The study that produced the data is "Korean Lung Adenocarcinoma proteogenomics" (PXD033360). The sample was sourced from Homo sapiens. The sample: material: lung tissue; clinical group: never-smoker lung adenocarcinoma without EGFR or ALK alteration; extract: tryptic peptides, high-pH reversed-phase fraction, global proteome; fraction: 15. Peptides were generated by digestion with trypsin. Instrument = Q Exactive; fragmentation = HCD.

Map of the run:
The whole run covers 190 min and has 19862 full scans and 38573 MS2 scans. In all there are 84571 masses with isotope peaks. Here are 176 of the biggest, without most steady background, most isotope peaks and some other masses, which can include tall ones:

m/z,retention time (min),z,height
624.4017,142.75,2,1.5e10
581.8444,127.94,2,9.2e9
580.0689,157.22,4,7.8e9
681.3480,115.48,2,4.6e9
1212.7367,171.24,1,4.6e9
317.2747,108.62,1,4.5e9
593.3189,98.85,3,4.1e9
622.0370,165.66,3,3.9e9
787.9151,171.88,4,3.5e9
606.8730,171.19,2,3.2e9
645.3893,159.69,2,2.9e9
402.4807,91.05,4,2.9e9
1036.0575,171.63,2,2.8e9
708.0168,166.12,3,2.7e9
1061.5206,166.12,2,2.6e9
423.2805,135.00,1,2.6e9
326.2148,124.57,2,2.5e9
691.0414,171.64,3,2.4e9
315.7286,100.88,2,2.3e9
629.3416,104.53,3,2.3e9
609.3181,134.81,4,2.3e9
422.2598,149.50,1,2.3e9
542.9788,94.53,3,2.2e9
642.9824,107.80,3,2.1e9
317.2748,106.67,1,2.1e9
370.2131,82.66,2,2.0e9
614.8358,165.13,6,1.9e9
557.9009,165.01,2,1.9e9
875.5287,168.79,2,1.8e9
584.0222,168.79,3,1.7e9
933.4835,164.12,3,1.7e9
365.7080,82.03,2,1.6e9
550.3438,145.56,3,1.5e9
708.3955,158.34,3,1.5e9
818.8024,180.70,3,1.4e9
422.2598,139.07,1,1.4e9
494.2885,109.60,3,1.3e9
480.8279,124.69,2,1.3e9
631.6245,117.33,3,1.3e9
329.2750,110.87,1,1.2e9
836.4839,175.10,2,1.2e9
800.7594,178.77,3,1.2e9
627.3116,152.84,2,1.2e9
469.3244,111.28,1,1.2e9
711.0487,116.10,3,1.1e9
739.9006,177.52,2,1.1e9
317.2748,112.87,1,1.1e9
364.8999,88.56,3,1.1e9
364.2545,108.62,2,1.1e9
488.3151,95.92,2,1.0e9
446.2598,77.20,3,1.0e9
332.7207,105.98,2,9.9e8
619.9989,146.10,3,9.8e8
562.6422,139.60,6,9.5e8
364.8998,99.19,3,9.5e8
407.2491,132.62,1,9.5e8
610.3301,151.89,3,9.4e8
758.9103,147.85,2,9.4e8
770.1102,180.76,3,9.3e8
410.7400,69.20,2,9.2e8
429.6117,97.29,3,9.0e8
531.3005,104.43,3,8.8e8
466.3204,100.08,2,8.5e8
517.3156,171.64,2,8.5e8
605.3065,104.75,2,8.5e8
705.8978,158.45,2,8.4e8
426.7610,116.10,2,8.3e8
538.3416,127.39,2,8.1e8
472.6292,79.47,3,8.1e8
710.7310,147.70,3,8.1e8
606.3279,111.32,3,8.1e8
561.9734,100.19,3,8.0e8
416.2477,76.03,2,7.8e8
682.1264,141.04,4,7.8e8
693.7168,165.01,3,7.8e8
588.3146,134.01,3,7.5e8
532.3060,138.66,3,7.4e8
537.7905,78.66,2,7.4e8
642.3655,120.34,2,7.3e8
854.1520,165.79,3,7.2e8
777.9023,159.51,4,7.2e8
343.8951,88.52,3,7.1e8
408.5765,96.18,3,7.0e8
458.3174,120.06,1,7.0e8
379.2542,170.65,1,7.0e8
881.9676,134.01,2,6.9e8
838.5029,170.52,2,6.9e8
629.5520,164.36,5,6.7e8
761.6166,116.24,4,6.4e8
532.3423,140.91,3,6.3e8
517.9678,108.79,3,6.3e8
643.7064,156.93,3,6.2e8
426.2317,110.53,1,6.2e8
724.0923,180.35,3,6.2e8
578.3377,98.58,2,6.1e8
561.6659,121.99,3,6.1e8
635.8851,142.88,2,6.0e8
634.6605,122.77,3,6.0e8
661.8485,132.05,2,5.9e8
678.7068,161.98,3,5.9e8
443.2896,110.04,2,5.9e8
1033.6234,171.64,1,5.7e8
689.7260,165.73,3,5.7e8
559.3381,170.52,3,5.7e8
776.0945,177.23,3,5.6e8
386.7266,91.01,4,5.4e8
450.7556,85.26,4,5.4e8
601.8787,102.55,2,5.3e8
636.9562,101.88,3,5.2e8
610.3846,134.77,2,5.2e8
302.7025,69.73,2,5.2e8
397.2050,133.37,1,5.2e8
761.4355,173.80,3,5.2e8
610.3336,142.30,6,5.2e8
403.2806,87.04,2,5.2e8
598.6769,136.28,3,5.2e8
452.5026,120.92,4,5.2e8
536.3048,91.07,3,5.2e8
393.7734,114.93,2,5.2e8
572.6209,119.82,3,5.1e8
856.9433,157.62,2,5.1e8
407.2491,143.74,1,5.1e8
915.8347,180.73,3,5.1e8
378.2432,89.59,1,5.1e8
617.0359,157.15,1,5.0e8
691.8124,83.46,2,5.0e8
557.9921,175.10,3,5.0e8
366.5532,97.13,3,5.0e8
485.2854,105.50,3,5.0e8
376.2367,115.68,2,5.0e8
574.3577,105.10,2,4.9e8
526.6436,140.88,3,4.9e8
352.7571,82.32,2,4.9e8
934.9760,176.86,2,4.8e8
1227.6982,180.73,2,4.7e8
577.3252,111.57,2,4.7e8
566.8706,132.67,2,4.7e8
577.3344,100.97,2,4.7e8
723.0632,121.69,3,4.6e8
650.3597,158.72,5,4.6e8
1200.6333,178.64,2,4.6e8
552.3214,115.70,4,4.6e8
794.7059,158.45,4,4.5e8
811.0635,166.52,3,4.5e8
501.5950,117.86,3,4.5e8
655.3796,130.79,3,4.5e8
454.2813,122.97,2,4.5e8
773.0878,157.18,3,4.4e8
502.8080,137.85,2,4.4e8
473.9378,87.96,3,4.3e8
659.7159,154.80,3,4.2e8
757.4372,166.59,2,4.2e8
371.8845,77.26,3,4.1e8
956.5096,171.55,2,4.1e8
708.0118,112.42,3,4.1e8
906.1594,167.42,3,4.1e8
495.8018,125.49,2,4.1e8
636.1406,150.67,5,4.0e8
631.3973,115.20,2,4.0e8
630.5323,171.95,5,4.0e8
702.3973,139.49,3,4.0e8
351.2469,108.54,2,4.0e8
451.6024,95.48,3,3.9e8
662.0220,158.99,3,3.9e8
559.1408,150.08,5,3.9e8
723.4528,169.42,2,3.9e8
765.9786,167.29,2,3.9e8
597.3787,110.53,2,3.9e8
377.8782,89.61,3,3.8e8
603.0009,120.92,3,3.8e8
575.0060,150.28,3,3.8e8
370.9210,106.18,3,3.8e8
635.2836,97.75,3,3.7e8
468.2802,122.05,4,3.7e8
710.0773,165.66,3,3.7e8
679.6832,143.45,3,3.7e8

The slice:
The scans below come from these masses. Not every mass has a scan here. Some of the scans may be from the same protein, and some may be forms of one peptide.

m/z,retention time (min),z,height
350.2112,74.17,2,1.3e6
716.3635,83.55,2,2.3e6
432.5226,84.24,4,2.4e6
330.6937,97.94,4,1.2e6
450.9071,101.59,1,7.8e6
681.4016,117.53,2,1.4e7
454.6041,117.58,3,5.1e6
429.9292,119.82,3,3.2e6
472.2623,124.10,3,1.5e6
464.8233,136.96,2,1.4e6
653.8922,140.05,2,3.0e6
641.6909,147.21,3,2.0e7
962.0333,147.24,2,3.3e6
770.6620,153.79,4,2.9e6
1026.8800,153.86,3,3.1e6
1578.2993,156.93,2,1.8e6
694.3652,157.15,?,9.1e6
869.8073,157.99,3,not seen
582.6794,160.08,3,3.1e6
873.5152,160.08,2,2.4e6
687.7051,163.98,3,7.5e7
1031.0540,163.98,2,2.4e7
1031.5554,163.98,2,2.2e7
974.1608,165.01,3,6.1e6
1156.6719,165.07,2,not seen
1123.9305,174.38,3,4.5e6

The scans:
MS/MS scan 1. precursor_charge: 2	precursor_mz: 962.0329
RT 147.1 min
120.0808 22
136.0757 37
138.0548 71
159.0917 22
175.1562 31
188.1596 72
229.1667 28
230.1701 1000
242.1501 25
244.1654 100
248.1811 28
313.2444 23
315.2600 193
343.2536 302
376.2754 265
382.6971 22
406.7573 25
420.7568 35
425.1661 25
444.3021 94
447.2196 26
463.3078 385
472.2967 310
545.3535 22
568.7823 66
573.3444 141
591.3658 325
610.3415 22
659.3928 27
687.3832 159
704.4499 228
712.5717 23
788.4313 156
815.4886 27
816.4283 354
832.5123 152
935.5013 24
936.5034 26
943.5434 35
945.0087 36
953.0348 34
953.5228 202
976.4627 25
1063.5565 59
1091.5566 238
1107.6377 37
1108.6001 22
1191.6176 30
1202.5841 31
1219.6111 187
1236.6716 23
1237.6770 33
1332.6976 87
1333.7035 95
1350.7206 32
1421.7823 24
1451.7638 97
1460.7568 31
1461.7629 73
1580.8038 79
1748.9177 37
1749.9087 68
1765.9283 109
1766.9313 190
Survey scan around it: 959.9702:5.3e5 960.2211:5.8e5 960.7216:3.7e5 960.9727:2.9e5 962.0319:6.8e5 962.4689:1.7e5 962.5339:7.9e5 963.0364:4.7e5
Candidate: [+229.1629]-LETNEFQQLQSK[+229.1629] (confidence 0.99)
Protein: Inhibitor of nuclear factor kappa-B kinase-interacting protein (IKBIP, Q70UQ0)
Marked peaks:
imm. F 120.0808
intact tag 230.1701
internal QL 242.1501
a1 315.2600
b1 343.2536
y1 376.2754
a2 444.3021
y2 463.3078
b2 472.2967
a3 545.3535
b3 573.3444
y3 591.3658
a4 659.3928
b4 687.3832
y4 704.4499
a5 788.4313
y5-NH3 815.4886
b5 816.4283
y5 832.5123
y6-NH3 943.5434
precursor-H2O++ 953.0348
precursor-NH3++ 953.5228
a7 1063.5565
b7 1091.5566
y7 1107.6377
a8 1191.6176
b8-NH3 1202.5841
b8 1219.6111
y8 1236.6716
y8 iso1 1237.6770
b9 1332.6976
y9-NH3 1333.7035
y9 1350.7206
y10 1451.7638
b10 1460.7568
y11 1580.8038

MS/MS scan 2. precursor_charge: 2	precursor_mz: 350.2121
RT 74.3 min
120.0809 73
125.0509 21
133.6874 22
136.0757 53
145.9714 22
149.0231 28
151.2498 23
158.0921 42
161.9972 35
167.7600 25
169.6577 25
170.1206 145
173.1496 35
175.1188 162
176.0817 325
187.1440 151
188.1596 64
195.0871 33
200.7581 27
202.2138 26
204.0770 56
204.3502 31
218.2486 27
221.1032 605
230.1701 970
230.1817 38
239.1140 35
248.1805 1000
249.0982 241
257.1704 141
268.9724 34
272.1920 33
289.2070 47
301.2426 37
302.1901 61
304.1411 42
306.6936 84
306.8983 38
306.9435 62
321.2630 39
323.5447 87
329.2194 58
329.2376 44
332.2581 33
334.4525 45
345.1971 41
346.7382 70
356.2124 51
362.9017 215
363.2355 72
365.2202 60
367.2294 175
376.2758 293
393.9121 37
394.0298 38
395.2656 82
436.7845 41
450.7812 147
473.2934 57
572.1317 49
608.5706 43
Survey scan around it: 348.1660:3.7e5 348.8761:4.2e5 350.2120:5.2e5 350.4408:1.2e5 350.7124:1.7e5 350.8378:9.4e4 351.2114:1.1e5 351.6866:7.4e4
Candidate: no reliable match

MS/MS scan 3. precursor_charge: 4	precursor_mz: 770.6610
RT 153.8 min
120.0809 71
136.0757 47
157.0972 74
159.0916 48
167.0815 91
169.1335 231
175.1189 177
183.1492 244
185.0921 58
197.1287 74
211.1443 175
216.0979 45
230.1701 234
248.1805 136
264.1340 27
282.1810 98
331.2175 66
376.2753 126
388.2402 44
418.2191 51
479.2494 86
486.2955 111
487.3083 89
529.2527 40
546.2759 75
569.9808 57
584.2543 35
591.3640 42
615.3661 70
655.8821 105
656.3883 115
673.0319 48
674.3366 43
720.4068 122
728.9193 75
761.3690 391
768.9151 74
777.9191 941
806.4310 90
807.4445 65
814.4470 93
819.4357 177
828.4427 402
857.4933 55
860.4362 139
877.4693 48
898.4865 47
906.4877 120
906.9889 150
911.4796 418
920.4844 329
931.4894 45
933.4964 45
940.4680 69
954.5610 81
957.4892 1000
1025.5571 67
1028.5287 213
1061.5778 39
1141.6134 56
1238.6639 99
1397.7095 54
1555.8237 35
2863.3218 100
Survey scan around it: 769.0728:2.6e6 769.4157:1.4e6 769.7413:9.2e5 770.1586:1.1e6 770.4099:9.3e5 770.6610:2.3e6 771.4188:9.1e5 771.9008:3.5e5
Candidate: [+229.1629]-TGVQSLRPLEEDTPSPLAPVSQQGWR picked at isotope +2 (confidence 0.99)
Protein: Telomerase protein component 1 (TEP1, Q99973)
Marked peaks:
internal GV 157.0972
imm. W 159.0916
internal PS-H2O 167.0815
internal PV-CO 169.1335
y1 175.1189
internal PL-CO 183.1492
internal PS 185.0921
internal PV 197.1287
internal PL 211.1443
internal QS 216.0979
intact tag 230.1701
internal PLA 282.1810
b1 331.2175
b2 388.2402
y3 418.2191
y8++ 479.2494
b7++ 486.2955
b3 487.3083
y4-NH3 529.2527
y4 546.2759
internal PLEED 584.2543
b9++ 591.3640
b4 615.3661
b10++ 655.8821
b10++ iso1 656.3883
y5 674.3366
b11++ 720.4068
y6 761.3690
b12-H2O++ 768.9151
b12++ 777.9191
b13-H2O++ 819.4357
b13++ 828.4427
y7 860.4362
b15-H2O++ 911.4796
b15++ 920.4844
y8-NH3 940.4680
b7-NH3 954.5610
y8 957.4892
b17++ 1025.5571
y9 1028.5287
y10 1141.6134
y11 1238.6639

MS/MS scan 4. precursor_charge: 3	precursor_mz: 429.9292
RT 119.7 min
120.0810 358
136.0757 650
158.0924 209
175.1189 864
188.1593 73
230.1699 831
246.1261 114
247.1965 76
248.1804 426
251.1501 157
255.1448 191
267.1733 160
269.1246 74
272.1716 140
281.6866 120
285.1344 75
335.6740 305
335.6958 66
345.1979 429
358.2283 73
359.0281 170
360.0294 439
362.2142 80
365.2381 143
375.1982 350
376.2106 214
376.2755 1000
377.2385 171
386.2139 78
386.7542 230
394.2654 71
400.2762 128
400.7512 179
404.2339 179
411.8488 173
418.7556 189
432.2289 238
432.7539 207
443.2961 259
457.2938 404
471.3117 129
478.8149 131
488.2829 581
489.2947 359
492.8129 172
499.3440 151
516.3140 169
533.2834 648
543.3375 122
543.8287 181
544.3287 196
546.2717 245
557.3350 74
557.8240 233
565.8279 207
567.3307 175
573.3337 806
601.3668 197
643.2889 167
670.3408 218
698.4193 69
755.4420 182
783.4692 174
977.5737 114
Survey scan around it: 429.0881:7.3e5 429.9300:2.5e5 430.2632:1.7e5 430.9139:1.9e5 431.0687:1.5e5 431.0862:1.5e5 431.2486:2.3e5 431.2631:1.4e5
Candidate: [+229.1629]-FRGPLLAER (confidence 0.99)
Protein: Ubiquitin carboxyl-terminal hydrolase CYLD (CYLD, Q9NQC7)
Marked peaks:
imm. F 120.0810
y1-NH3 158.0924
y1 175.1189
intact tag 230.1699
b2++ 267.1733
b4-NH3++ 335.6958
y3 375.1982
b1 377.2385
b5++ 400.7512
b6++ 457.2938
y4 488.2829
b7++ 492.8129
b2-NH3 516.3140
b8++ 557.3350
b3-NH3 573.3337
y5 601.3668
y6 698.4193
y7 755.4420
b5-NH3 783.4692
Looks chimeric with: [+229.1629]-DSNNLC[+57.0215]LHFNPR (4+, m/z 429.72): y2 272.1716, y3 386.2139, b2 432.2289, y4 533.2834, b3 546.2717, y5 670.3408

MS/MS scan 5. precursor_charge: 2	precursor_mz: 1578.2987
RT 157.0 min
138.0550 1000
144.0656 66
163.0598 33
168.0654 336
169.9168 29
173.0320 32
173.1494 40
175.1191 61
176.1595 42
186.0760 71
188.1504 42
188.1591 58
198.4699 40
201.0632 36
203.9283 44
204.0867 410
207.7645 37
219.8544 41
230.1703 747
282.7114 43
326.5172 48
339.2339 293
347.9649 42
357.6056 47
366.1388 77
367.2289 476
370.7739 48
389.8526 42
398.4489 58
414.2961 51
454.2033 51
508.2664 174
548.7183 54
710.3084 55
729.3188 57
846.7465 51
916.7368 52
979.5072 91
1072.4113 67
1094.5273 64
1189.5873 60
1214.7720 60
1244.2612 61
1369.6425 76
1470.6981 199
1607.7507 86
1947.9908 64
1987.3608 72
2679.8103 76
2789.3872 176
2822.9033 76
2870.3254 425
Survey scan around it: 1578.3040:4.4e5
Candidate: [+229.1629]-HPNGTQETILLNHTFNETQIEWFR picked at isotope +1 (confidence 0.70) / [+229.1629]-HPN[+0.9840]GTQETILLNHTFNETQIEWFR (confidence 0.10)
Protein: Aconitate hydratase, mitochondrial (ACO2, Q99798)
Marked peaks (first sequence):
y1 175.1191
intact tag 230.1703
a1 339.2339
b1 367.2289
y3 508.2664
y7 979.5072
b8 1094.5273
y10 1369.6425
y11 1470.6981
y12 1607.7507
y15 1947.9908

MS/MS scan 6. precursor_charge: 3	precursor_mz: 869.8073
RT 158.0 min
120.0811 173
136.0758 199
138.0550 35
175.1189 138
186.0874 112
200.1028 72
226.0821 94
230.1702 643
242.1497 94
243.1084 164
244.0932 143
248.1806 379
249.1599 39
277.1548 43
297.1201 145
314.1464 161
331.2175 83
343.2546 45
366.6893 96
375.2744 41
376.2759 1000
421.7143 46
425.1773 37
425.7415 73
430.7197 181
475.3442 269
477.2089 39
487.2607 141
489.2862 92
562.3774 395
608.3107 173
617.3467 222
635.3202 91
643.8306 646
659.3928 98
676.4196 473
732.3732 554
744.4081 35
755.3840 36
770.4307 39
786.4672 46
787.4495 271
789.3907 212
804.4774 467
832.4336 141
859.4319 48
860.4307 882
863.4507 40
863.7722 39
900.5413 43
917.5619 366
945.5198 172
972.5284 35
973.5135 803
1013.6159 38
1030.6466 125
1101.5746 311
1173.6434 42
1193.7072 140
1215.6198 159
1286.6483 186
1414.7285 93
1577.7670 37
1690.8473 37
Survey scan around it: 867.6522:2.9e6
Candidate: [+229.1629]-TGTQDQIQNAQYLLQNSVK[+229.1629] (confidence 0.99)
Protein: Heterogeneous nuclear ribonucleoprotein K (HNRNPK, P61978)
Marked peaks:
imm. Y 136.0758
internal NA 186.0874
internal AQ 200.1028
intact tag 230.1702
internal QI 242.1497
internal QN 243.1084
internal QD 244.0932
internal YL-CO 249.1599
internal YL 277.1548
internal QNA 314.1464
b1 331.2175
y1 376.2759
y2 475.3442
internal NAQY 477.2089
b3 489.2862
y3 562.3774
b4 617.3467
y4-NH3 659.3928
y4 676.4196
b5 732.3732
y5-H2O 786.4672
y5-NH3 787.4495
y5 804.4774
a6 832.4336
b6 860.4307
y6-NH3 900.5413
y6 917.5619
a7 945.5198
b7 973.5135
y7-NH3 1013.6159
y7 1030.6466
b8 1101.5746
y8 1193.7072
b9 1215.6198
b10 1286.6483
b12 1577.7670
b13 1690.8473

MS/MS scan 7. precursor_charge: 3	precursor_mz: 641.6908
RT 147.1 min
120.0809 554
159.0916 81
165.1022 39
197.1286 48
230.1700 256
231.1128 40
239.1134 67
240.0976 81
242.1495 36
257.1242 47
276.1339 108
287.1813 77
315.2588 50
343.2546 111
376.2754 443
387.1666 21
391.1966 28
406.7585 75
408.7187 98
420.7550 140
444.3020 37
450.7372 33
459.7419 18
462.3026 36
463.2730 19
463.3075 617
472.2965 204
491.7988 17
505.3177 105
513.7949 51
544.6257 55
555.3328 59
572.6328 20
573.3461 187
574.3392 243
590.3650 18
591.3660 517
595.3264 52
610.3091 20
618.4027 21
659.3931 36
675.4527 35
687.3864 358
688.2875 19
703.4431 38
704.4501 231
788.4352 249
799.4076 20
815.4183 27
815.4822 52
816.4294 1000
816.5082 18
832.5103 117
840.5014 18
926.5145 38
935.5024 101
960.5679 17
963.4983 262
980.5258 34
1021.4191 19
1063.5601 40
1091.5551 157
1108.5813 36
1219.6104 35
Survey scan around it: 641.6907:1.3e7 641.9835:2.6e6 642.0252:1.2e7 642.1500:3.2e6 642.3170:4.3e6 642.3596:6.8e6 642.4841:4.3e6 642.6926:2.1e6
Same neutral mass as scan 1, in a different charge state and at about the same time. Recurring here: that scan's b5, b7, b8, y1, y2, y3, y4 and y5.
Candidate: [+229.1629]-LETNEFQQLQSK[+229.1629] (confidence 0.99)
Protein: Inhibitor of nuclear factor kappa-B kinase-interacting protein (IKBIP, Q70UQ0)
Marked peaks:
imm. F 120.0809
intact tag 230.1700
internal QL 242.1495
internal QQ 257.1242
internal FQ 276.1339
y3-H2O++ 287.1813
a1 315.2588
b1 343.2546
y1 376.2754
a2 444.3020
y2 463.3075
b2 472.2965
b3-H2O 555.3328
b3 573.3461
y3-NH3 574.3392
y3 591.3660
a4 659.3931
b4 687.3864
y4 704.4501
a5 788.4352
b5-NH3 799.4076
y5-NH3 815.4822
b5 816.4294
y5 832.5103
a6 935.5024
y6 960.5679
b6 963.4983
a7 1063.5601
b7 1091.5551
b8 1219.6104

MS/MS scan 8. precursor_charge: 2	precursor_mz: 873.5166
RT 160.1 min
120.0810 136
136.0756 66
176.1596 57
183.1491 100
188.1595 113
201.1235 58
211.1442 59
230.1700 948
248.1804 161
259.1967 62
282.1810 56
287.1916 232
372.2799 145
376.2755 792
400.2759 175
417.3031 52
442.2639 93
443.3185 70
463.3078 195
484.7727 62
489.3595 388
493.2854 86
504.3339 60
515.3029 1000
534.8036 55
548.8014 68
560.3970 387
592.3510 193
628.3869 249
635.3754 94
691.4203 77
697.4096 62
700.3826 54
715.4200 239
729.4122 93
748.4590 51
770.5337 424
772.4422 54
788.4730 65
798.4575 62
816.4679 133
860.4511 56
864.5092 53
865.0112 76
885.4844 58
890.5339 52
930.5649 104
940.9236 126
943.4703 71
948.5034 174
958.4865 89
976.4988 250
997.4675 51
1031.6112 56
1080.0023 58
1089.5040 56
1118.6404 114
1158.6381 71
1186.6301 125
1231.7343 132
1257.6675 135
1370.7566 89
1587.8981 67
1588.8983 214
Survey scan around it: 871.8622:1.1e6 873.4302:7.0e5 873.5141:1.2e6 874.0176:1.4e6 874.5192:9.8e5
Candidate: [+229.1629]-GLDLSTC[+57.0215]PIALK[+229.1629] (confidence 0.99)
Protein: Telomerase protein component 1 (TEP1, Q99973)
Marked peaks:
internal PI-CO 183.1491
internal LS 201.1235
internal PI 211.1442
intact tag 230.1700
a1 259.1967
internal PIA 282.1810
b1 287.1916
a2 372.2799
y1 376.2755
b2 400.2759
y2 489.3595
b3 515.3029
y3 560.3970
b4 628.3869
b5-H2O 697.4096
b5 715.4200
y5 770.5337
a6 788.4730
b6-H2O 798.4575
b6 816.4679
precursor-H2O++ 864.5092
precursor-H2O++ iso1 865.0112
y6 930.5649
a7 948.5034
b7-H2O 958.4865
b7 976.4988
y7 1031.6112
y8 1118.6404
a9 1158.6381
b9 1186.6301
y9 1231.7343
b10 1257.6675
b11 1370.7566

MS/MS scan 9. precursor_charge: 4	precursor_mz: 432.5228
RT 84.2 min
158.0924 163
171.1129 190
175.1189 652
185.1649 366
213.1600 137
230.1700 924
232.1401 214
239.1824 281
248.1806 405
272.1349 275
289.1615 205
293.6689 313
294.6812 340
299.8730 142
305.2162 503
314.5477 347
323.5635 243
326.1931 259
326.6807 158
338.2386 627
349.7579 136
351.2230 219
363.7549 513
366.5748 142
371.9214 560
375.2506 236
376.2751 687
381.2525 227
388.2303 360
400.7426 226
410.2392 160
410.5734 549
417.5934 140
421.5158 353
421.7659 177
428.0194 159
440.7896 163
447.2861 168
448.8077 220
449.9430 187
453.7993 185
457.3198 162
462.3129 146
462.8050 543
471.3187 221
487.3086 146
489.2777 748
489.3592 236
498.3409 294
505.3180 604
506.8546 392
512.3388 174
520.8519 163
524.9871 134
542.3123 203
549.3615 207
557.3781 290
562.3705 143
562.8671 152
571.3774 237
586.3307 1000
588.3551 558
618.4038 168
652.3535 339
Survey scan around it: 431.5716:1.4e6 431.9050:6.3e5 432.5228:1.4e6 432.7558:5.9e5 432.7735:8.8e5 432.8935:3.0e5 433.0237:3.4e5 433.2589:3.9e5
Candidate: [+229.1629]-RK[+229.1629]PTVTPTVNR (confidence 0.99)
Protein: Ubiquitin carboxyl-terminal hydrolase 8 (USP8, P40818)
Marked peaks:
y1-NH3 158.0924
y1 175.1189
intact tag 230.1700
y2-NH3 272.1349
y2 289.1615
y5++ 293.6689
b4+++ 314.5477
b2-NH3++ 363.7549
b6+++ 381.2525
y3 388.2303
precursor-H2O++++ 428.0194
b8+++ 447.2861
b4-H2O++ 462.3129
b4-NH3++ 462.8050
b4++ 471.3187
y4 489.2777
b5-NH3++ 512.3388
b5++ 520.8519
b6-H2O++ 562.3705
b6-NH3++ 562.8671
b6++ 571.3774
y5 586.3307

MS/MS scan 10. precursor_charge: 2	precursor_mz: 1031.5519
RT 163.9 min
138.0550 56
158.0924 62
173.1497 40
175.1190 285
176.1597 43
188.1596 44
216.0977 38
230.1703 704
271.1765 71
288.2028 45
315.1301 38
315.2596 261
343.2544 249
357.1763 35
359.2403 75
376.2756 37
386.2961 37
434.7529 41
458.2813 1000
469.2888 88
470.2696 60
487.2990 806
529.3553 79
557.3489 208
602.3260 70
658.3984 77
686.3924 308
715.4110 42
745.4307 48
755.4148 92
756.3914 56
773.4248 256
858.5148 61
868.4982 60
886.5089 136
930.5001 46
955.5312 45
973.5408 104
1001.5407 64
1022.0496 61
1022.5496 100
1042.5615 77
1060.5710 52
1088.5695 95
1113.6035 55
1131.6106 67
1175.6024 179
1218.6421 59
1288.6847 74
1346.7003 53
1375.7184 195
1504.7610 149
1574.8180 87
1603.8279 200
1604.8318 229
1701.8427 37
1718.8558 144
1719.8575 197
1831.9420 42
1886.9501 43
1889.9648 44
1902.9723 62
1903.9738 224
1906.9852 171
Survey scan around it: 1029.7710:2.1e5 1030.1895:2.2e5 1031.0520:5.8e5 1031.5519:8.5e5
Candidate: [+229.1629]-IDVESLSSASQLDQALR picked at isotope +1 (confidence 0.99)
Protein: Epithelial splicing regulatory protein 1 (ESRP1, Q6NXG1)
Marked peaks:
y1-NH3 158.0924
y1 175.1190
internal SQ 216.0977
intact tag 230.1703
y2-NH3 271.1765
y2 288.2028
internal DQA 315.1301
a1 315.2596
b1 343.2544
internal QLD 357.1763
y3 359.2403
b2 458.2813
y4-H2O 469.2888
y4-NH3 470.2696
y4 487.2990
a3 529.3553
b3 557.3489
y5 602.3260
a4 658.3984
b4 686.3924
y6 715.4110
a5 745.4307
b5-H2O 755.4148
b5 773.4248
a6 858.5148
b6-H2O 868.4982
b6 886.5089
y8 930.5001
b7-H2O 955.5312
b7 973.5408
y9 1001.5407
precursor-H2O++ 1022.0496
precursor-NH3++ 1022.5496
b8-H2O 1042.5615
b8 1060.5710
y10 1088.5695
b9-H2O 1113.6035
b9 1131.6106
y11 1175.6024
b10 1218.6421
y12 1288.6847
b11 1346.7003
y13 1375.7184
y14 1504.7610
b13 1574.8180
y15 1603.8279
y15 iso1 1604.8318
y16-NH3 1701.8427
y16 1718.8558
y16 iso1 1719.8575

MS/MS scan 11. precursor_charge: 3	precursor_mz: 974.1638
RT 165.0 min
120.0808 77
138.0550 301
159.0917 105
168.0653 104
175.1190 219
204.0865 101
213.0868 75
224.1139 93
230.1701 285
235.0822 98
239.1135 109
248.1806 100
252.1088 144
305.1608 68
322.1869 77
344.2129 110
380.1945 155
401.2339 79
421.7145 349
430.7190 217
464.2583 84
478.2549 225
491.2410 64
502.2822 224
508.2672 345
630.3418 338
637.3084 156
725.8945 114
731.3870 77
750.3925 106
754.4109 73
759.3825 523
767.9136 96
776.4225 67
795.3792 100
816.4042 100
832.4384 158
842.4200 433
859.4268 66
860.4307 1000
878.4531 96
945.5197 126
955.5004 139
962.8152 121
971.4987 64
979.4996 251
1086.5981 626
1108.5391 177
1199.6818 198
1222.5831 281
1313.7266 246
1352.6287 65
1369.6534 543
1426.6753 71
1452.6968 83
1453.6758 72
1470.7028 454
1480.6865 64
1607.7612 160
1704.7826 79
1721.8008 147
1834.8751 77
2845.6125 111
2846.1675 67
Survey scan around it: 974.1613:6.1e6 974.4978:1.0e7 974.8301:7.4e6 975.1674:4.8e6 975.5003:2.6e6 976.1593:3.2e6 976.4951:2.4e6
Candidate: [+229.1629]-NGTQETILLNHTFNETQIEWFR (confidence 0.99)
Protein: Aconitate hydratase, mitochondrial (ACO2, Q99798)
Marked peaks:
imm. F 120.0808
imm. W 159.0917
y1 175.1190
internal NH-CO 224.1139
intact tag 230.1701
internal HT 239.1135
internal NH 252.1088
y2-NH3 305.1608
y2 322.1869
b1 344.2129
b2 401.2339
y3-NH3 491.2410
b3 502.2822
y3 508.2672
b4 630.3418
y4 637.3084
b11++ 725.8945
a5 731.3870
y5 750.3925
b5 759.3825
b12-NH3++ 767.9136
b12++ 776.4225
y12-H2O++ 795.3792
a6 832.4384
b6-H2O 842.4200
b6 860.4307
y6 878.4531
b7-H2O 955.5004
b15++ 971.4987
y7 979.4996
b8 1086.5981
y8 1108.5391
b9 1199.6818
y9 1222.5831
b10 1313.7266
y10-NH3 1352.6287
y10 1369.6534
y11-H2O 1452.6968
y11-NH3 1453.6758
y11 1470.7028
y12 1607.7612
y13-NH3 1704.7826
y13 1721.8008
y14 1834.8751

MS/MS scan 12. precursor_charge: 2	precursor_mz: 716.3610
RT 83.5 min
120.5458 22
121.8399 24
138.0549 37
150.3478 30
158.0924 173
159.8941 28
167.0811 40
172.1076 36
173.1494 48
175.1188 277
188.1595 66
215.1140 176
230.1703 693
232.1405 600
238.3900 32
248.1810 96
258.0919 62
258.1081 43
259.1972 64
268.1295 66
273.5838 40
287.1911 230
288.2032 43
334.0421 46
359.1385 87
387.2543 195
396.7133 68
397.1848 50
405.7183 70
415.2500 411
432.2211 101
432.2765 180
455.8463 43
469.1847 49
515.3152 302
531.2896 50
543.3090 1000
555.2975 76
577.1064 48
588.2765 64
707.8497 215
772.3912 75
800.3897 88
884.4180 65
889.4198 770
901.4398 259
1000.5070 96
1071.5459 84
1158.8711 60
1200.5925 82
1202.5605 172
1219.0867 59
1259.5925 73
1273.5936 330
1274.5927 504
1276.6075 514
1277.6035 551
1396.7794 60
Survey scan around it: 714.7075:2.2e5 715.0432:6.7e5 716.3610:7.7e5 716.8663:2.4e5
Candidate: [+229.1629]-GQQPC[+57.0215]TVAEGR (confidence 0.99)
Protein: Scavenger receptor class F member 2 (SCARF2, Q96GP6)
Marked peaks:
y1-NH3 158.0924
y1 175.1188
y2-NH3 215.1140
intact tag 230.1703
y2 232.1405
internal PC[+57.0215] 258.0919
internal AEG 258.1081
a1 259.1972
b1 287.1911
internal PC[+57.0215]T 359.1385
a2 387.2543
b2 415.2500
y4 432.2211
a3 515.3152
y5 531.2896
b3 543.3090
precursor-NH3++ 707.8497
b5 800.3897
b6-NH3 884.4180
y8 889.4198
b6 901.4398
b7 1000.5070
b8 1071.5459
b9 1200.5925

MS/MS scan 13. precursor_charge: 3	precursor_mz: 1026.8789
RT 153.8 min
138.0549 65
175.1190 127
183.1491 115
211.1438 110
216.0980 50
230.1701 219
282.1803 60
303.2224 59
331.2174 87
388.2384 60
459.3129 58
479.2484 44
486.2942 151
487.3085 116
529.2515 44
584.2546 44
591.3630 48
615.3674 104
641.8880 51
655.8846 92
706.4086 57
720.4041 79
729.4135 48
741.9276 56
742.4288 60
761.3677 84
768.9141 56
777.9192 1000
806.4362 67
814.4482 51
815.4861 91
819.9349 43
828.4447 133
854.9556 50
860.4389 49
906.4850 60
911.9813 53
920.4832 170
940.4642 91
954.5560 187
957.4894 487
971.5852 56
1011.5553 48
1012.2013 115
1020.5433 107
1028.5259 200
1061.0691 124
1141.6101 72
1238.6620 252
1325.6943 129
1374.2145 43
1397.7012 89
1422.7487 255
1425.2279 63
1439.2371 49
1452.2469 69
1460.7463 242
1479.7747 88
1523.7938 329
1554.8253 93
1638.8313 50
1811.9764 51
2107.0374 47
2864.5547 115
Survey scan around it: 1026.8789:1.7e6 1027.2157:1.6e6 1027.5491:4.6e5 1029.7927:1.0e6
Candidate: [+229.1629]-TGVQSLRPLEEDTPSPLAPVSQQGWR picked at isotope +1 (confidence 0.99)
Protein: Telomerase protein component 1 (TEP1, Q99973)
Marked peaks:
y1 175.1190
internal PL-CO 183.1491
internal PL 211.1438
internal QS 216.0980
intact tag 230.1701
internal PLA 282.1803
a1 303.2224
b1 331.2174
b2 388.2384
a3 459.3129
y8++ 479.2484
b7++ 486.2942
b3 487.3085
y4-NH3 529.2515
internal PLEED 584.2546
b9++ 591.3630
b4 615.3674
b10++ 655.8846
b11++ 720.4041
y6 761.3677
b12-H2O++ 768.9141
b12++ 777.9192
b6 815.4861
b13-NH3++ 819.9349
b13++ 828.4447
y7 860.4389
b15++ 920.4832
y8-NH3 940.4642
b7-NH3 954.5560
y8 957.4894
b7 971.5852
precursor-H2O+++ 1020.5433
y9 1028.5259
b18++ 1061.0691
y10 1141.6101
y11 1238.6620
y12 1325.6943
y25++ 1374.2145
y13 1422.7487
b25++ 1452.2469
y14 1523.7938
b12 1554.8253
y15 1638.8313
y19 2107.0374

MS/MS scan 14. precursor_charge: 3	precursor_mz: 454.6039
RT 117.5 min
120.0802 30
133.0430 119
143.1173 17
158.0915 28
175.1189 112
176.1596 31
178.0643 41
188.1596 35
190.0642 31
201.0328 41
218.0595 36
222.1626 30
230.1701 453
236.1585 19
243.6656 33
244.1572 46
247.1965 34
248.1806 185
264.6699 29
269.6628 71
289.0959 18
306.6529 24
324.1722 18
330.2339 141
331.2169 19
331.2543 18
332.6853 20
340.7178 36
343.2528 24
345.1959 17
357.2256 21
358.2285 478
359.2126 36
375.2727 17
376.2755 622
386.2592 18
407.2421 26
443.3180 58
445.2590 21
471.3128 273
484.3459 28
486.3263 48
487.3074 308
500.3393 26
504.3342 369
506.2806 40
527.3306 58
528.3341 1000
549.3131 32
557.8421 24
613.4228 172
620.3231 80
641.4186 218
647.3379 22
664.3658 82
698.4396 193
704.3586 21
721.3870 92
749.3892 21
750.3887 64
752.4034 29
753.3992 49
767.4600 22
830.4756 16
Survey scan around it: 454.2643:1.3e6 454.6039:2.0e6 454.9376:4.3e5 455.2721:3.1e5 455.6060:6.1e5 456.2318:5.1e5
Candidate: [+229.1629]-QLGLGC[+57.0215]QK[+229.1629] (confidence 0.99)
Protein: Aminoacylase-1 (ACY1, Q03154)
Marked peaks:
imm. C(cam) 133.0430
internal GC[+57.0215]-CO 190.0642
internal GC[+57.0215] 218.0595
intact tag 230.1701
y2-NH3++ 244.1572
internal C[+57.0215]Q 289.0959
y3-NH3++ 324.1722
a1 330.2339
y3++ 332.6853
b1 358.2285
y1 376.2755
a2 443.3180
b2 471.3128
y2-H2O 486.3263
y2-NH3 487.3074
a3 500.3393
y2 504.3342
b3 528.3341
a4 613.4228
b4 641.4186
y3-NH3 647.3379
y3 664.3658
b5 698.4396
y4-NH3 704.3586
y4 721.3870

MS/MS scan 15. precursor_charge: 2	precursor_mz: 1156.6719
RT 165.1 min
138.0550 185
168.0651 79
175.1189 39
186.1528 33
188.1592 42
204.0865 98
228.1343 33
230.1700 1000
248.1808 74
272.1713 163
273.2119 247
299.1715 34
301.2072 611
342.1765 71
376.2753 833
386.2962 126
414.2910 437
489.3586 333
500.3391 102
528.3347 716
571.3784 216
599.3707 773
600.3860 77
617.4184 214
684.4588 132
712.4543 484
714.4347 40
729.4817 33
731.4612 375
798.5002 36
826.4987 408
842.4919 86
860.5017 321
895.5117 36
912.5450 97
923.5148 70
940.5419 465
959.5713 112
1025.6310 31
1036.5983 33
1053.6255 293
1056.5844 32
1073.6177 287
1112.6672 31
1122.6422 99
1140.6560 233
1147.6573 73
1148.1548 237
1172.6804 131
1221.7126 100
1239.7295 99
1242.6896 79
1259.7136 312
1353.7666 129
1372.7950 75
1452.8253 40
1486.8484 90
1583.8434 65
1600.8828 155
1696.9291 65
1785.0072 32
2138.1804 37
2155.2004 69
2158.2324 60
Candidate: [+229.1629]-ALNALNNLSVNVENQIK[+229.1629] (confidence 0.99)
Protein: Armadillo repeat-containing protein 10 (ARMC10, Q8N2F6)
Marked peaks:
internal LN 228.1343
intact tag 230.1700
a1 273.2119
internal LNA 299.1715
b1 301.2072
internal LNN 342.1765
y1 376.2753
a2 386.2962
b2 414.2910
y2 489.3586
a3 500.3391
b3 528.3347
a4 571.3784
b4 599.3707
y3-NH3 600.3860
y3 617.4184
a5 684.4588
b5 712.4543
y4-NH3 714.4347
y4 731.4612
a6 798.5002
b6 826.4987
y5-H2O 842.4919
y5 860.5017
a7 912.5450
b7-NH3 923.5148
b7 940.5419
y6 959.5713
a8 1025.6310
b8-NH3 1036.5983
b8 1053.6255
y7-NH3 1056.5844
y7 1073.6177
a9 1112.6672
b9-H2O 1122.6422
b9 1140.6560
precursor-H2O++ 1147.6573
precursor-NH3++ 1148.1548
y8 1172.6804
b10-H2O 1221.7126
b10 1239.7295
y9-NH3 1242.6896
y9 1259.7136
b11 1353.7666
y10 1372.7950
b12 1452.8253
y11 1486.8484
y12-NH3 1583.8434
y12 1600.8828
y13-NH3 1696.9291
y14 1785.0072

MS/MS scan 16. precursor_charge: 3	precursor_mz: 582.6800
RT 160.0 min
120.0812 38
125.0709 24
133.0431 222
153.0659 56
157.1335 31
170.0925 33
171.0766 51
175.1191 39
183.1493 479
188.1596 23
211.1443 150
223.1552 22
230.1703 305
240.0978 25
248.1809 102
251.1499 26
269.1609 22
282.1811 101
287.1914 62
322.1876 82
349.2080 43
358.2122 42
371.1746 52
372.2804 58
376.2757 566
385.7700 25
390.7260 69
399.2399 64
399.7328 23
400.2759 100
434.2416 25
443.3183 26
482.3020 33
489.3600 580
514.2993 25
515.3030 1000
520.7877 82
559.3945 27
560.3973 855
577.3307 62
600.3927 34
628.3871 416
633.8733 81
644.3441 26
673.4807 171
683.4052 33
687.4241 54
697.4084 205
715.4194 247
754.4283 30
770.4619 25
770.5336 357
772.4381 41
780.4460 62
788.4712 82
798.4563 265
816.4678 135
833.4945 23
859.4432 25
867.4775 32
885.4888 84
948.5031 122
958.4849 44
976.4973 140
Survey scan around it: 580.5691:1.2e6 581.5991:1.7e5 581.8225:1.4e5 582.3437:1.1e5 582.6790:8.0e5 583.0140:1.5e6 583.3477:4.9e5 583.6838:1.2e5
Same neutral mass as scan 8, in a different charge state and at about the same time. The peaks in common include scan 8's b4, b5, b6, b7, y1, y2, y3 and y5.
Candidate: [+229.1629]-GLDLSTC[+57.0215]PIALK[+229.1629] (confidence 0.99)
Protein: Telomerase protein component 1 (TEP1, Q99973)
Marked peaks:
imm. C(cam) 133.0431
internal PI-CO 183.1493
internal PI 211.1443
intact tag 230.1703
internal PIA 282.1811
b1 287.1914
internal C[+57.0215]PI 371.1746
a2 372.2804
y1 376.2757
y5++ 385.7700
b2 400.2759
y2 489.3600
b3 515.3030
y3 560.3973
a4 600.3927
b4 628.3871
y4 673.4807
a5 687.4241
b5-H2O 697.4084
b5 715.4194
y5 770.5336
a6 788.4712
b6-H2O 798.4563
b6 816.4678
a7 948.5031
b7-H2O 958.4849
b7 976.4973

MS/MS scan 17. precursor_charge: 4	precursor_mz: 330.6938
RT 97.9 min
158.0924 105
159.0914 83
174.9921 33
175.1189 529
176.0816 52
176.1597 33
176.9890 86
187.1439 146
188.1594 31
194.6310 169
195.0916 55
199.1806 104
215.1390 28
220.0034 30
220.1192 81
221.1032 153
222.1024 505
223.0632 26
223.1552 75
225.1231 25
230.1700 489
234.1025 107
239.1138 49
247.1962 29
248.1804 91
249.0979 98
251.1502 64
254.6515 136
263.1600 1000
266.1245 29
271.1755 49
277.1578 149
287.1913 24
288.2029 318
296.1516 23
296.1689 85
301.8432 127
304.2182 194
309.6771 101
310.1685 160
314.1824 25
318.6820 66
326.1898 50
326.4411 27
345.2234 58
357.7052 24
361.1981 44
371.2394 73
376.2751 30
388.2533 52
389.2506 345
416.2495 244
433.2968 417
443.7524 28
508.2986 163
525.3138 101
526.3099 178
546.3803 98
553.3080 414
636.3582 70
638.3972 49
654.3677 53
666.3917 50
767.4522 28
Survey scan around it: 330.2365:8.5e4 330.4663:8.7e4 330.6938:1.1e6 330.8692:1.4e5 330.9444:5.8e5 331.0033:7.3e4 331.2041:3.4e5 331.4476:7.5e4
Candidate: [+229.1629]-WHLQHTLR (confidence 0.99)
Protein: Telomerase protein component 1 (TEP1, Q99973)
Marked peaks:
y1-NH3 158.0924
imm. W 159.0914
y1 175.1189
internal TL-CO 187.1439
internal TL 215.1390
internal HT-H2O 221.1032
internal HL-CO 223.1552
intact tag 230.1700
internal HT 239.1138
internal HL 251.1502
y4-H2O++ 254.6515
internal QH 266.1245
y2-NH3 271.1755
b2++ 277.1578
y2 288.2029
y5-H2O++ 318.6820
precursor-H2O++++ 326.1898
precursor-NH3++++ 326.4411
y3-H2O 371.2394
a1 388.2533
y3 389.2506
b1 416.2495
y7-H2O++ 443.7524
y4-H2O 508.2986
a2 525.3138
y4 526.3099
b2 553.3080
y5-H2O 636.3582
a3 638.3972
y5 654.3677
b3 666.3917
y6 767.4522

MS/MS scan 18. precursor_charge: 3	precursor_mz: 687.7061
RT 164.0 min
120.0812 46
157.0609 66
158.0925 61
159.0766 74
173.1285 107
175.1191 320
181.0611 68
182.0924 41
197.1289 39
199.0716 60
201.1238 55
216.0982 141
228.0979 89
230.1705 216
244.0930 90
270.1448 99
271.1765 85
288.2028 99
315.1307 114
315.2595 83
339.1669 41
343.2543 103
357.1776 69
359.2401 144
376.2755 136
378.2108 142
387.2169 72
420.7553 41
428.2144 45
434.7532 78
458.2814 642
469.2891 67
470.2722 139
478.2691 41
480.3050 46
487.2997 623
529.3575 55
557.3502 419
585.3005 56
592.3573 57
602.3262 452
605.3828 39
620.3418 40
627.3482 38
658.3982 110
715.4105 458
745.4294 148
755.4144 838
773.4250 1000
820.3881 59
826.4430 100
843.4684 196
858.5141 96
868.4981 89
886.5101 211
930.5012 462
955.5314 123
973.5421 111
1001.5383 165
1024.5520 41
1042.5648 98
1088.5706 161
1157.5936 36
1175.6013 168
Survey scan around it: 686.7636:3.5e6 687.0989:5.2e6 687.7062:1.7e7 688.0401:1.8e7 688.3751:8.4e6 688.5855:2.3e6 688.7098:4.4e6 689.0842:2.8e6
Candidate: [+229.1629]-IDVESLSSASQLDQALR (confidence 0.99)
Protein: Epithelial splicing regulatory protein 1 (ESRP1, Q6NXG1)
Marked peaks:
y1-NH3 158.0925
internal SA 159.0766
internal SL-CO 173.1285
y1 175.1191
internal SL 201.1238
internal SQ 216.0982
intact tag 230.1705
internal DQ 244.0930
y2-NH3 271.1765
y2 288.2028
internal DQA 315.1307
a1 315.2595
b1 343.2543
internal QLD 357.1776
y3 359.2401
internal LDQA 428.2144
b2 458.2814
y4-H2O 469.2891
y4-NH3 470.2722
y4 487.2997
a3 529.3575
b3 557.3502
y5-NH3 585.3005
y5 602.3262
y6 715.4105
a5 745.4294
b5-H2O 755.4144
b5 773.4250
y7-NH3 826.4430
y7 843.4684
a6 858.5141
b6-H2O 868.4981
b6 886.5101
y8 930.5012
b7-H2O 955.5314
b7 973.5421
y9 1001.5383
b8-H2O 1042.5648
y10 1088.5706
y11-H2O 1157.5936
y11 1175.6013

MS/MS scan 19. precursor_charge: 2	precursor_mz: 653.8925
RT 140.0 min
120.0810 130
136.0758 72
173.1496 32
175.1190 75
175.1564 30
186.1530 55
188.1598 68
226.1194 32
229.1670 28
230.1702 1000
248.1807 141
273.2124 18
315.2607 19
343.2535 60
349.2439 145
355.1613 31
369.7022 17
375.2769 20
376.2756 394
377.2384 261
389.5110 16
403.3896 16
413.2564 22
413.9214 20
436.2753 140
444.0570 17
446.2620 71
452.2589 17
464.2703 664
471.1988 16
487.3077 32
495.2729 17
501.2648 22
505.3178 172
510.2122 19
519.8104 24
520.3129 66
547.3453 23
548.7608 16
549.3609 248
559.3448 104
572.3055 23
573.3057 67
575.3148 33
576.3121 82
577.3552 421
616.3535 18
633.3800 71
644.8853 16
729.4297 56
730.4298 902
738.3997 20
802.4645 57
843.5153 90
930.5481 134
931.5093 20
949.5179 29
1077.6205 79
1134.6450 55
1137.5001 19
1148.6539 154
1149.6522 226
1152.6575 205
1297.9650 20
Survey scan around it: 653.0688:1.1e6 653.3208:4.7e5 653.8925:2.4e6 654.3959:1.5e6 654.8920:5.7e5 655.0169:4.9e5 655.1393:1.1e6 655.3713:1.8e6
Candidate: [+229.1629]-FSLPQEK[+229.1629] (confidence 0.99)
Protein: Nuclear pore complex protein Nup133 (NUP133, Q8WUM0)
Marked peaks:
imm. F 120.0810
internal PQ 226.1194
intact tag 230.1702
a1 349.2439
internal PQE 355.1613
y1 376.2756
b1 377.2384
y5-H2O++ 413.2564
a2 436.2753
b2-H2O 446.2620
b2 464.2703
y2-H2O 487.3077
y2 505.3178
a3 549.3609
b3-H2O 559.3448
b3 577.3552
y3-NH3 616.3535
y3 633.3800
precursor-H2O++ 644.8853
y4 730.4298
b5 802.4645
y5 843.5153
y6 930.5481
b6 931.5093

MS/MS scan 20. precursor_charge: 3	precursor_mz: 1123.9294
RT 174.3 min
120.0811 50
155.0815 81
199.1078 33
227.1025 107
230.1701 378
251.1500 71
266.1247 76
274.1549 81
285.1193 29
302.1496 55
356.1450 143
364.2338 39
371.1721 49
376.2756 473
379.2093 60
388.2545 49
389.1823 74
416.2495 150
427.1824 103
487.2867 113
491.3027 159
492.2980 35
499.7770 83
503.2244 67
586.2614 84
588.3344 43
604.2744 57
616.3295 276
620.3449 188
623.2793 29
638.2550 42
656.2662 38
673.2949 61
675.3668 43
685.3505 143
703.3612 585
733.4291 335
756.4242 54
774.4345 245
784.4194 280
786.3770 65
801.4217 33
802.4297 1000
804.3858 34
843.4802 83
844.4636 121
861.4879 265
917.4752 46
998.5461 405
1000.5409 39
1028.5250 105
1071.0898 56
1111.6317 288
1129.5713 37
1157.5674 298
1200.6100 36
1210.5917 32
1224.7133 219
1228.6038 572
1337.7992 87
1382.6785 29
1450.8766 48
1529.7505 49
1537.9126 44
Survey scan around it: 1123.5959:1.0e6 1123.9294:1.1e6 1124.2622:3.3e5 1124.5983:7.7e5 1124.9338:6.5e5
Candidate: [+229.1629]-WAESVPEEAPGFSNTSLIILHQLEDK[+229.1629] picked at isotope +1 (confidence 0.99)
Protein: Nuclear pore complex protein Nup133 (NUP133, Q8WUM0)
Marked peaks:
imm. F 120.0811
internal PG 155.0815
internal PE-CO 199.1078
internal PE 227.1025
intact tag 230.1701
internal LH 251.1500
internal HQ 266.1247
internal PGF 302.1496
internal PEE 356.1450
internal ILH 364.2338
y1 376.2756
internal LHQ 379.2093
a1 388.2545
internal PGFS 389.1823
b1 416.2495
internal PEEA 427.1824
b2 487.2867
y2 491.3027
y6++ 499.7770
internal PGFSN 503.2244
a3 588.3344
internal PGFSNT 604.2744
b3 616.3295
y3 620.3449
a4 675.3668
b4-H2O 685.3505
b4 703.3612
y4 733.4291
a5 774.4345
b5-H2O 784.4194
b5 802.4297
y5-H2O 843.4802
y5-NH3 844.4636
y5 861.4879
y6 998.5461
b7 1028.5250
y17++ 1071.0898
y7 1111.6317
a8 1129.5713
b8 1157.5674
a9 1200.6100
b9-H2O 1210.5917
y8 1224.7133
b9 1228.6038
y9 1337.7992
b11 1382.6785
y10 1450.8766
b12 1529.7505
y11 1537.9126

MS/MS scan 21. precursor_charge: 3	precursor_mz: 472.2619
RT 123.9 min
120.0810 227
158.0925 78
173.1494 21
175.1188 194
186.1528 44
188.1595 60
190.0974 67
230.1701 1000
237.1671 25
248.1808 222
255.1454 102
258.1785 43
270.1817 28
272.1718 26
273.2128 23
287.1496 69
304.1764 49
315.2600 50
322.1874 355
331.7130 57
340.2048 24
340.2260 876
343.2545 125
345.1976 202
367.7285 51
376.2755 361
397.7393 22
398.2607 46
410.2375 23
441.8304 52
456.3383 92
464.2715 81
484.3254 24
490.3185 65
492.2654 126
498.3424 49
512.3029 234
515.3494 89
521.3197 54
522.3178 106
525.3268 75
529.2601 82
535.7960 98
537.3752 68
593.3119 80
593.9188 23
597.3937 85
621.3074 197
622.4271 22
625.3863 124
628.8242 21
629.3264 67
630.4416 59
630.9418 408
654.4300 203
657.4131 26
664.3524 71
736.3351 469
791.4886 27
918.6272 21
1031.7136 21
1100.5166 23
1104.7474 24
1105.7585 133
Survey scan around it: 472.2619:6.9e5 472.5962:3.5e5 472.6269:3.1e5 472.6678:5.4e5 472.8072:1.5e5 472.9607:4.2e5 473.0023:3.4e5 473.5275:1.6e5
Candidate: [+229.1629]-DFEDFRK[+229.1629] (confidence 0.95)
Protein: Rac GTPase-activating protein 1 (RACGAP1, Q9H0H5)
Marked peaks:
imm. F 120.0810
intact tag 230.1701
y2-NH3++ 258.1785
y3-NH3++ 331.7130
y3++ 340.2260
b1 345.1976
y1 376.2755
y4++ 397.7393
a2 464.2715
b2 492.2654
y2-NH3 515.3494
y6++ 535.7960
a3 593.3119
b3 621.3074
b4 736.3351

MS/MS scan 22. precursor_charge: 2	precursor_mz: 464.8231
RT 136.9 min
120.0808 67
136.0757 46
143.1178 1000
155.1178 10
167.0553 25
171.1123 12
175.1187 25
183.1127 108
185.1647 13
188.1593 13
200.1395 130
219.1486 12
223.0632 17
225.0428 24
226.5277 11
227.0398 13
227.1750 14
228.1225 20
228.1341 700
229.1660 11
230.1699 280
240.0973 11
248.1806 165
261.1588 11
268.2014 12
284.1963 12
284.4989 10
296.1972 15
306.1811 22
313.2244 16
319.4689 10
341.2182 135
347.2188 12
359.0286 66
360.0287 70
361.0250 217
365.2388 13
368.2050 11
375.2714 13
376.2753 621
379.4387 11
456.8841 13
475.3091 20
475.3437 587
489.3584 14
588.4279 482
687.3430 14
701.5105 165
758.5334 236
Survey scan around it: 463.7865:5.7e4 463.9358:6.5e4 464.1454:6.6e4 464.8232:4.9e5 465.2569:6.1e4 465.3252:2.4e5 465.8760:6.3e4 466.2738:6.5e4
Candidate: VAGLVLK[+229.1629] (confidence 0.90)
Protein: LisH domain-containing protein ARMC9 (ARMC9, Q7Z3E5)
Marked peaks:
a2 143.1178
b2 171.1123
a3 200.1395
b3 228.1341
intact tag 230.1699
a4 313.2244
b4 341.2182
y1 376.2753
y2 489.3584
y3 588.4279
y4 701.5105
y5 758.5334

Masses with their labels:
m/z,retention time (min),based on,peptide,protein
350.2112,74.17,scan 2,unassigned,-
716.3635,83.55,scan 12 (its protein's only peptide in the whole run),[+229.1629]-GQQPC[+57.0215]TVAEGR,SCARF2 (rests on one peptide)
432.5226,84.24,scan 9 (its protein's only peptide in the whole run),[+229.1629]-RK[+229.1629]PTVTPTVNR,USP8 (rests on one peptide)
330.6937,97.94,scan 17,[+229.1629]-WHLQHTLR,TEP1
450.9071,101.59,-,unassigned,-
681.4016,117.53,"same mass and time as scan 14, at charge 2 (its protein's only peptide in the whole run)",[+229.1629]-QLGLGC[+57.0215]QK[+229.1629],ACY1 (rests on one peptide)
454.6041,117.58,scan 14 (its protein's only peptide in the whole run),[+229.1629]-QLGLGC[+57.0215]QK[+229.1629],ACY1 (rests on one peptide)
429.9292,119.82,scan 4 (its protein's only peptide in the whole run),[+229.1629]-FRGPLLAER,CYLD (rests on one peptide)
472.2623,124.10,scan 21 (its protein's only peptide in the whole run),[+229.1629]-DFEDFRK[+229.1629],RACGAP1 (rests on one peptide)
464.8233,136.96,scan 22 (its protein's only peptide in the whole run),VAGLVLK[+229.1629],ARMC9 (rests on one peptide)
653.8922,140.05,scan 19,[+229.1629]-FSLPQEK[+229.1629],NUP133
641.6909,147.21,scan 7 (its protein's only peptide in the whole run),[+229.1629]-LETNEFQQLQSK[+229.1629],IKBIP (rests on one peptide)
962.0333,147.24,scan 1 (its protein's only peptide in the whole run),[+229.1629]-LETNEFQQLQSK[+229.1629],IKBIP (rests on one peptide)
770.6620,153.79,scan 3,[+229.1629]-TGVQSLRPLEEDTPSPLAPVSQQGWR picked at isotope +2,TEP1
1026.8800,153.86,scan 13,[+229.1629]-TGVQSLRPLEEDTPSPLAPVSQQGWR picked at isotope +1,TEP1
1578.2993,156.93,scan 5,[+229.1629]-HPNGTQETILLNHTFNETQIEWFR picked at isotope +1 (uncertain),ACO2
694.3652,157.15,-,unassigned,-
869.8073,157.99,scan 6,[+229.1629]-TGTQDQIQNAQYLLQNSVK[+229.1629],HNRNPK
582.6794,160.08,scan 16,[+229.1629]-GLDLSTC[+57.0215]PIALK[+229.1629],TEP1
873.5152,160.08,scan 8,[+229.1629]-GLDLSTC[+57.0215]PIALK[+229.1629],TEP1
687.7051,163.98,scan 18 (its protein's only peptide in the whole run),[+229.1629]-IDVESLSSASQLDQALR,ESRP1 (rests on one peptide)
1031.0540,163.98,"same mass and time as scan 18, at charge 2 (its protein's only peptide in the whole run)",[+229.1629]-IDVESLSSASQLDQALR,ESRP1 (rests on one peptide)
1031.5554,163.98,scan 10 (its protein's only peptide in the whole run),[+229.1629]-IDVESLSSASQLDQALR picked at isotope +1,ESRP1 (rests on one peptide)
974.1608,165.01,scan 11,[+229.1629]-NGTQETILLNHTFNETQIEWFR,ACO2
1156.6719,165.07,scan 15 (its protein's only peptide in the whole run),[+229.1629]-ALNALNNLSVNVENQIK[+229.1629],ARMC10 (rests on one peptide)
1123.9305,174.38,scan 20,[+229.1629]-WAESVPEEAPGFSNTSLIILHQLEDK[+229.1629] picked at isotope +1,NUP133

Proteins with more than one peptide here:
- Scans 3, 8, 13, 16 and 17: 3 peptides of Telomerase protein component 1 (TEP1, Q99973). These scans cover residues 165-176, 872-897 and 1648-1655 of its 2627 residues.
- Scans 5 and 11: 2 peptides of Aconitate hydratase, mitochondrial (ACO2, Q99798). These scans cover residues 744-767 of its 780 residues.
- Scans 19 and 20: 2 peptides of Nuclear pore complex protein Nup133 (NUP133, Q8WUM0). These scans cover residues 435-441 and 579-604 of its 1156 residues.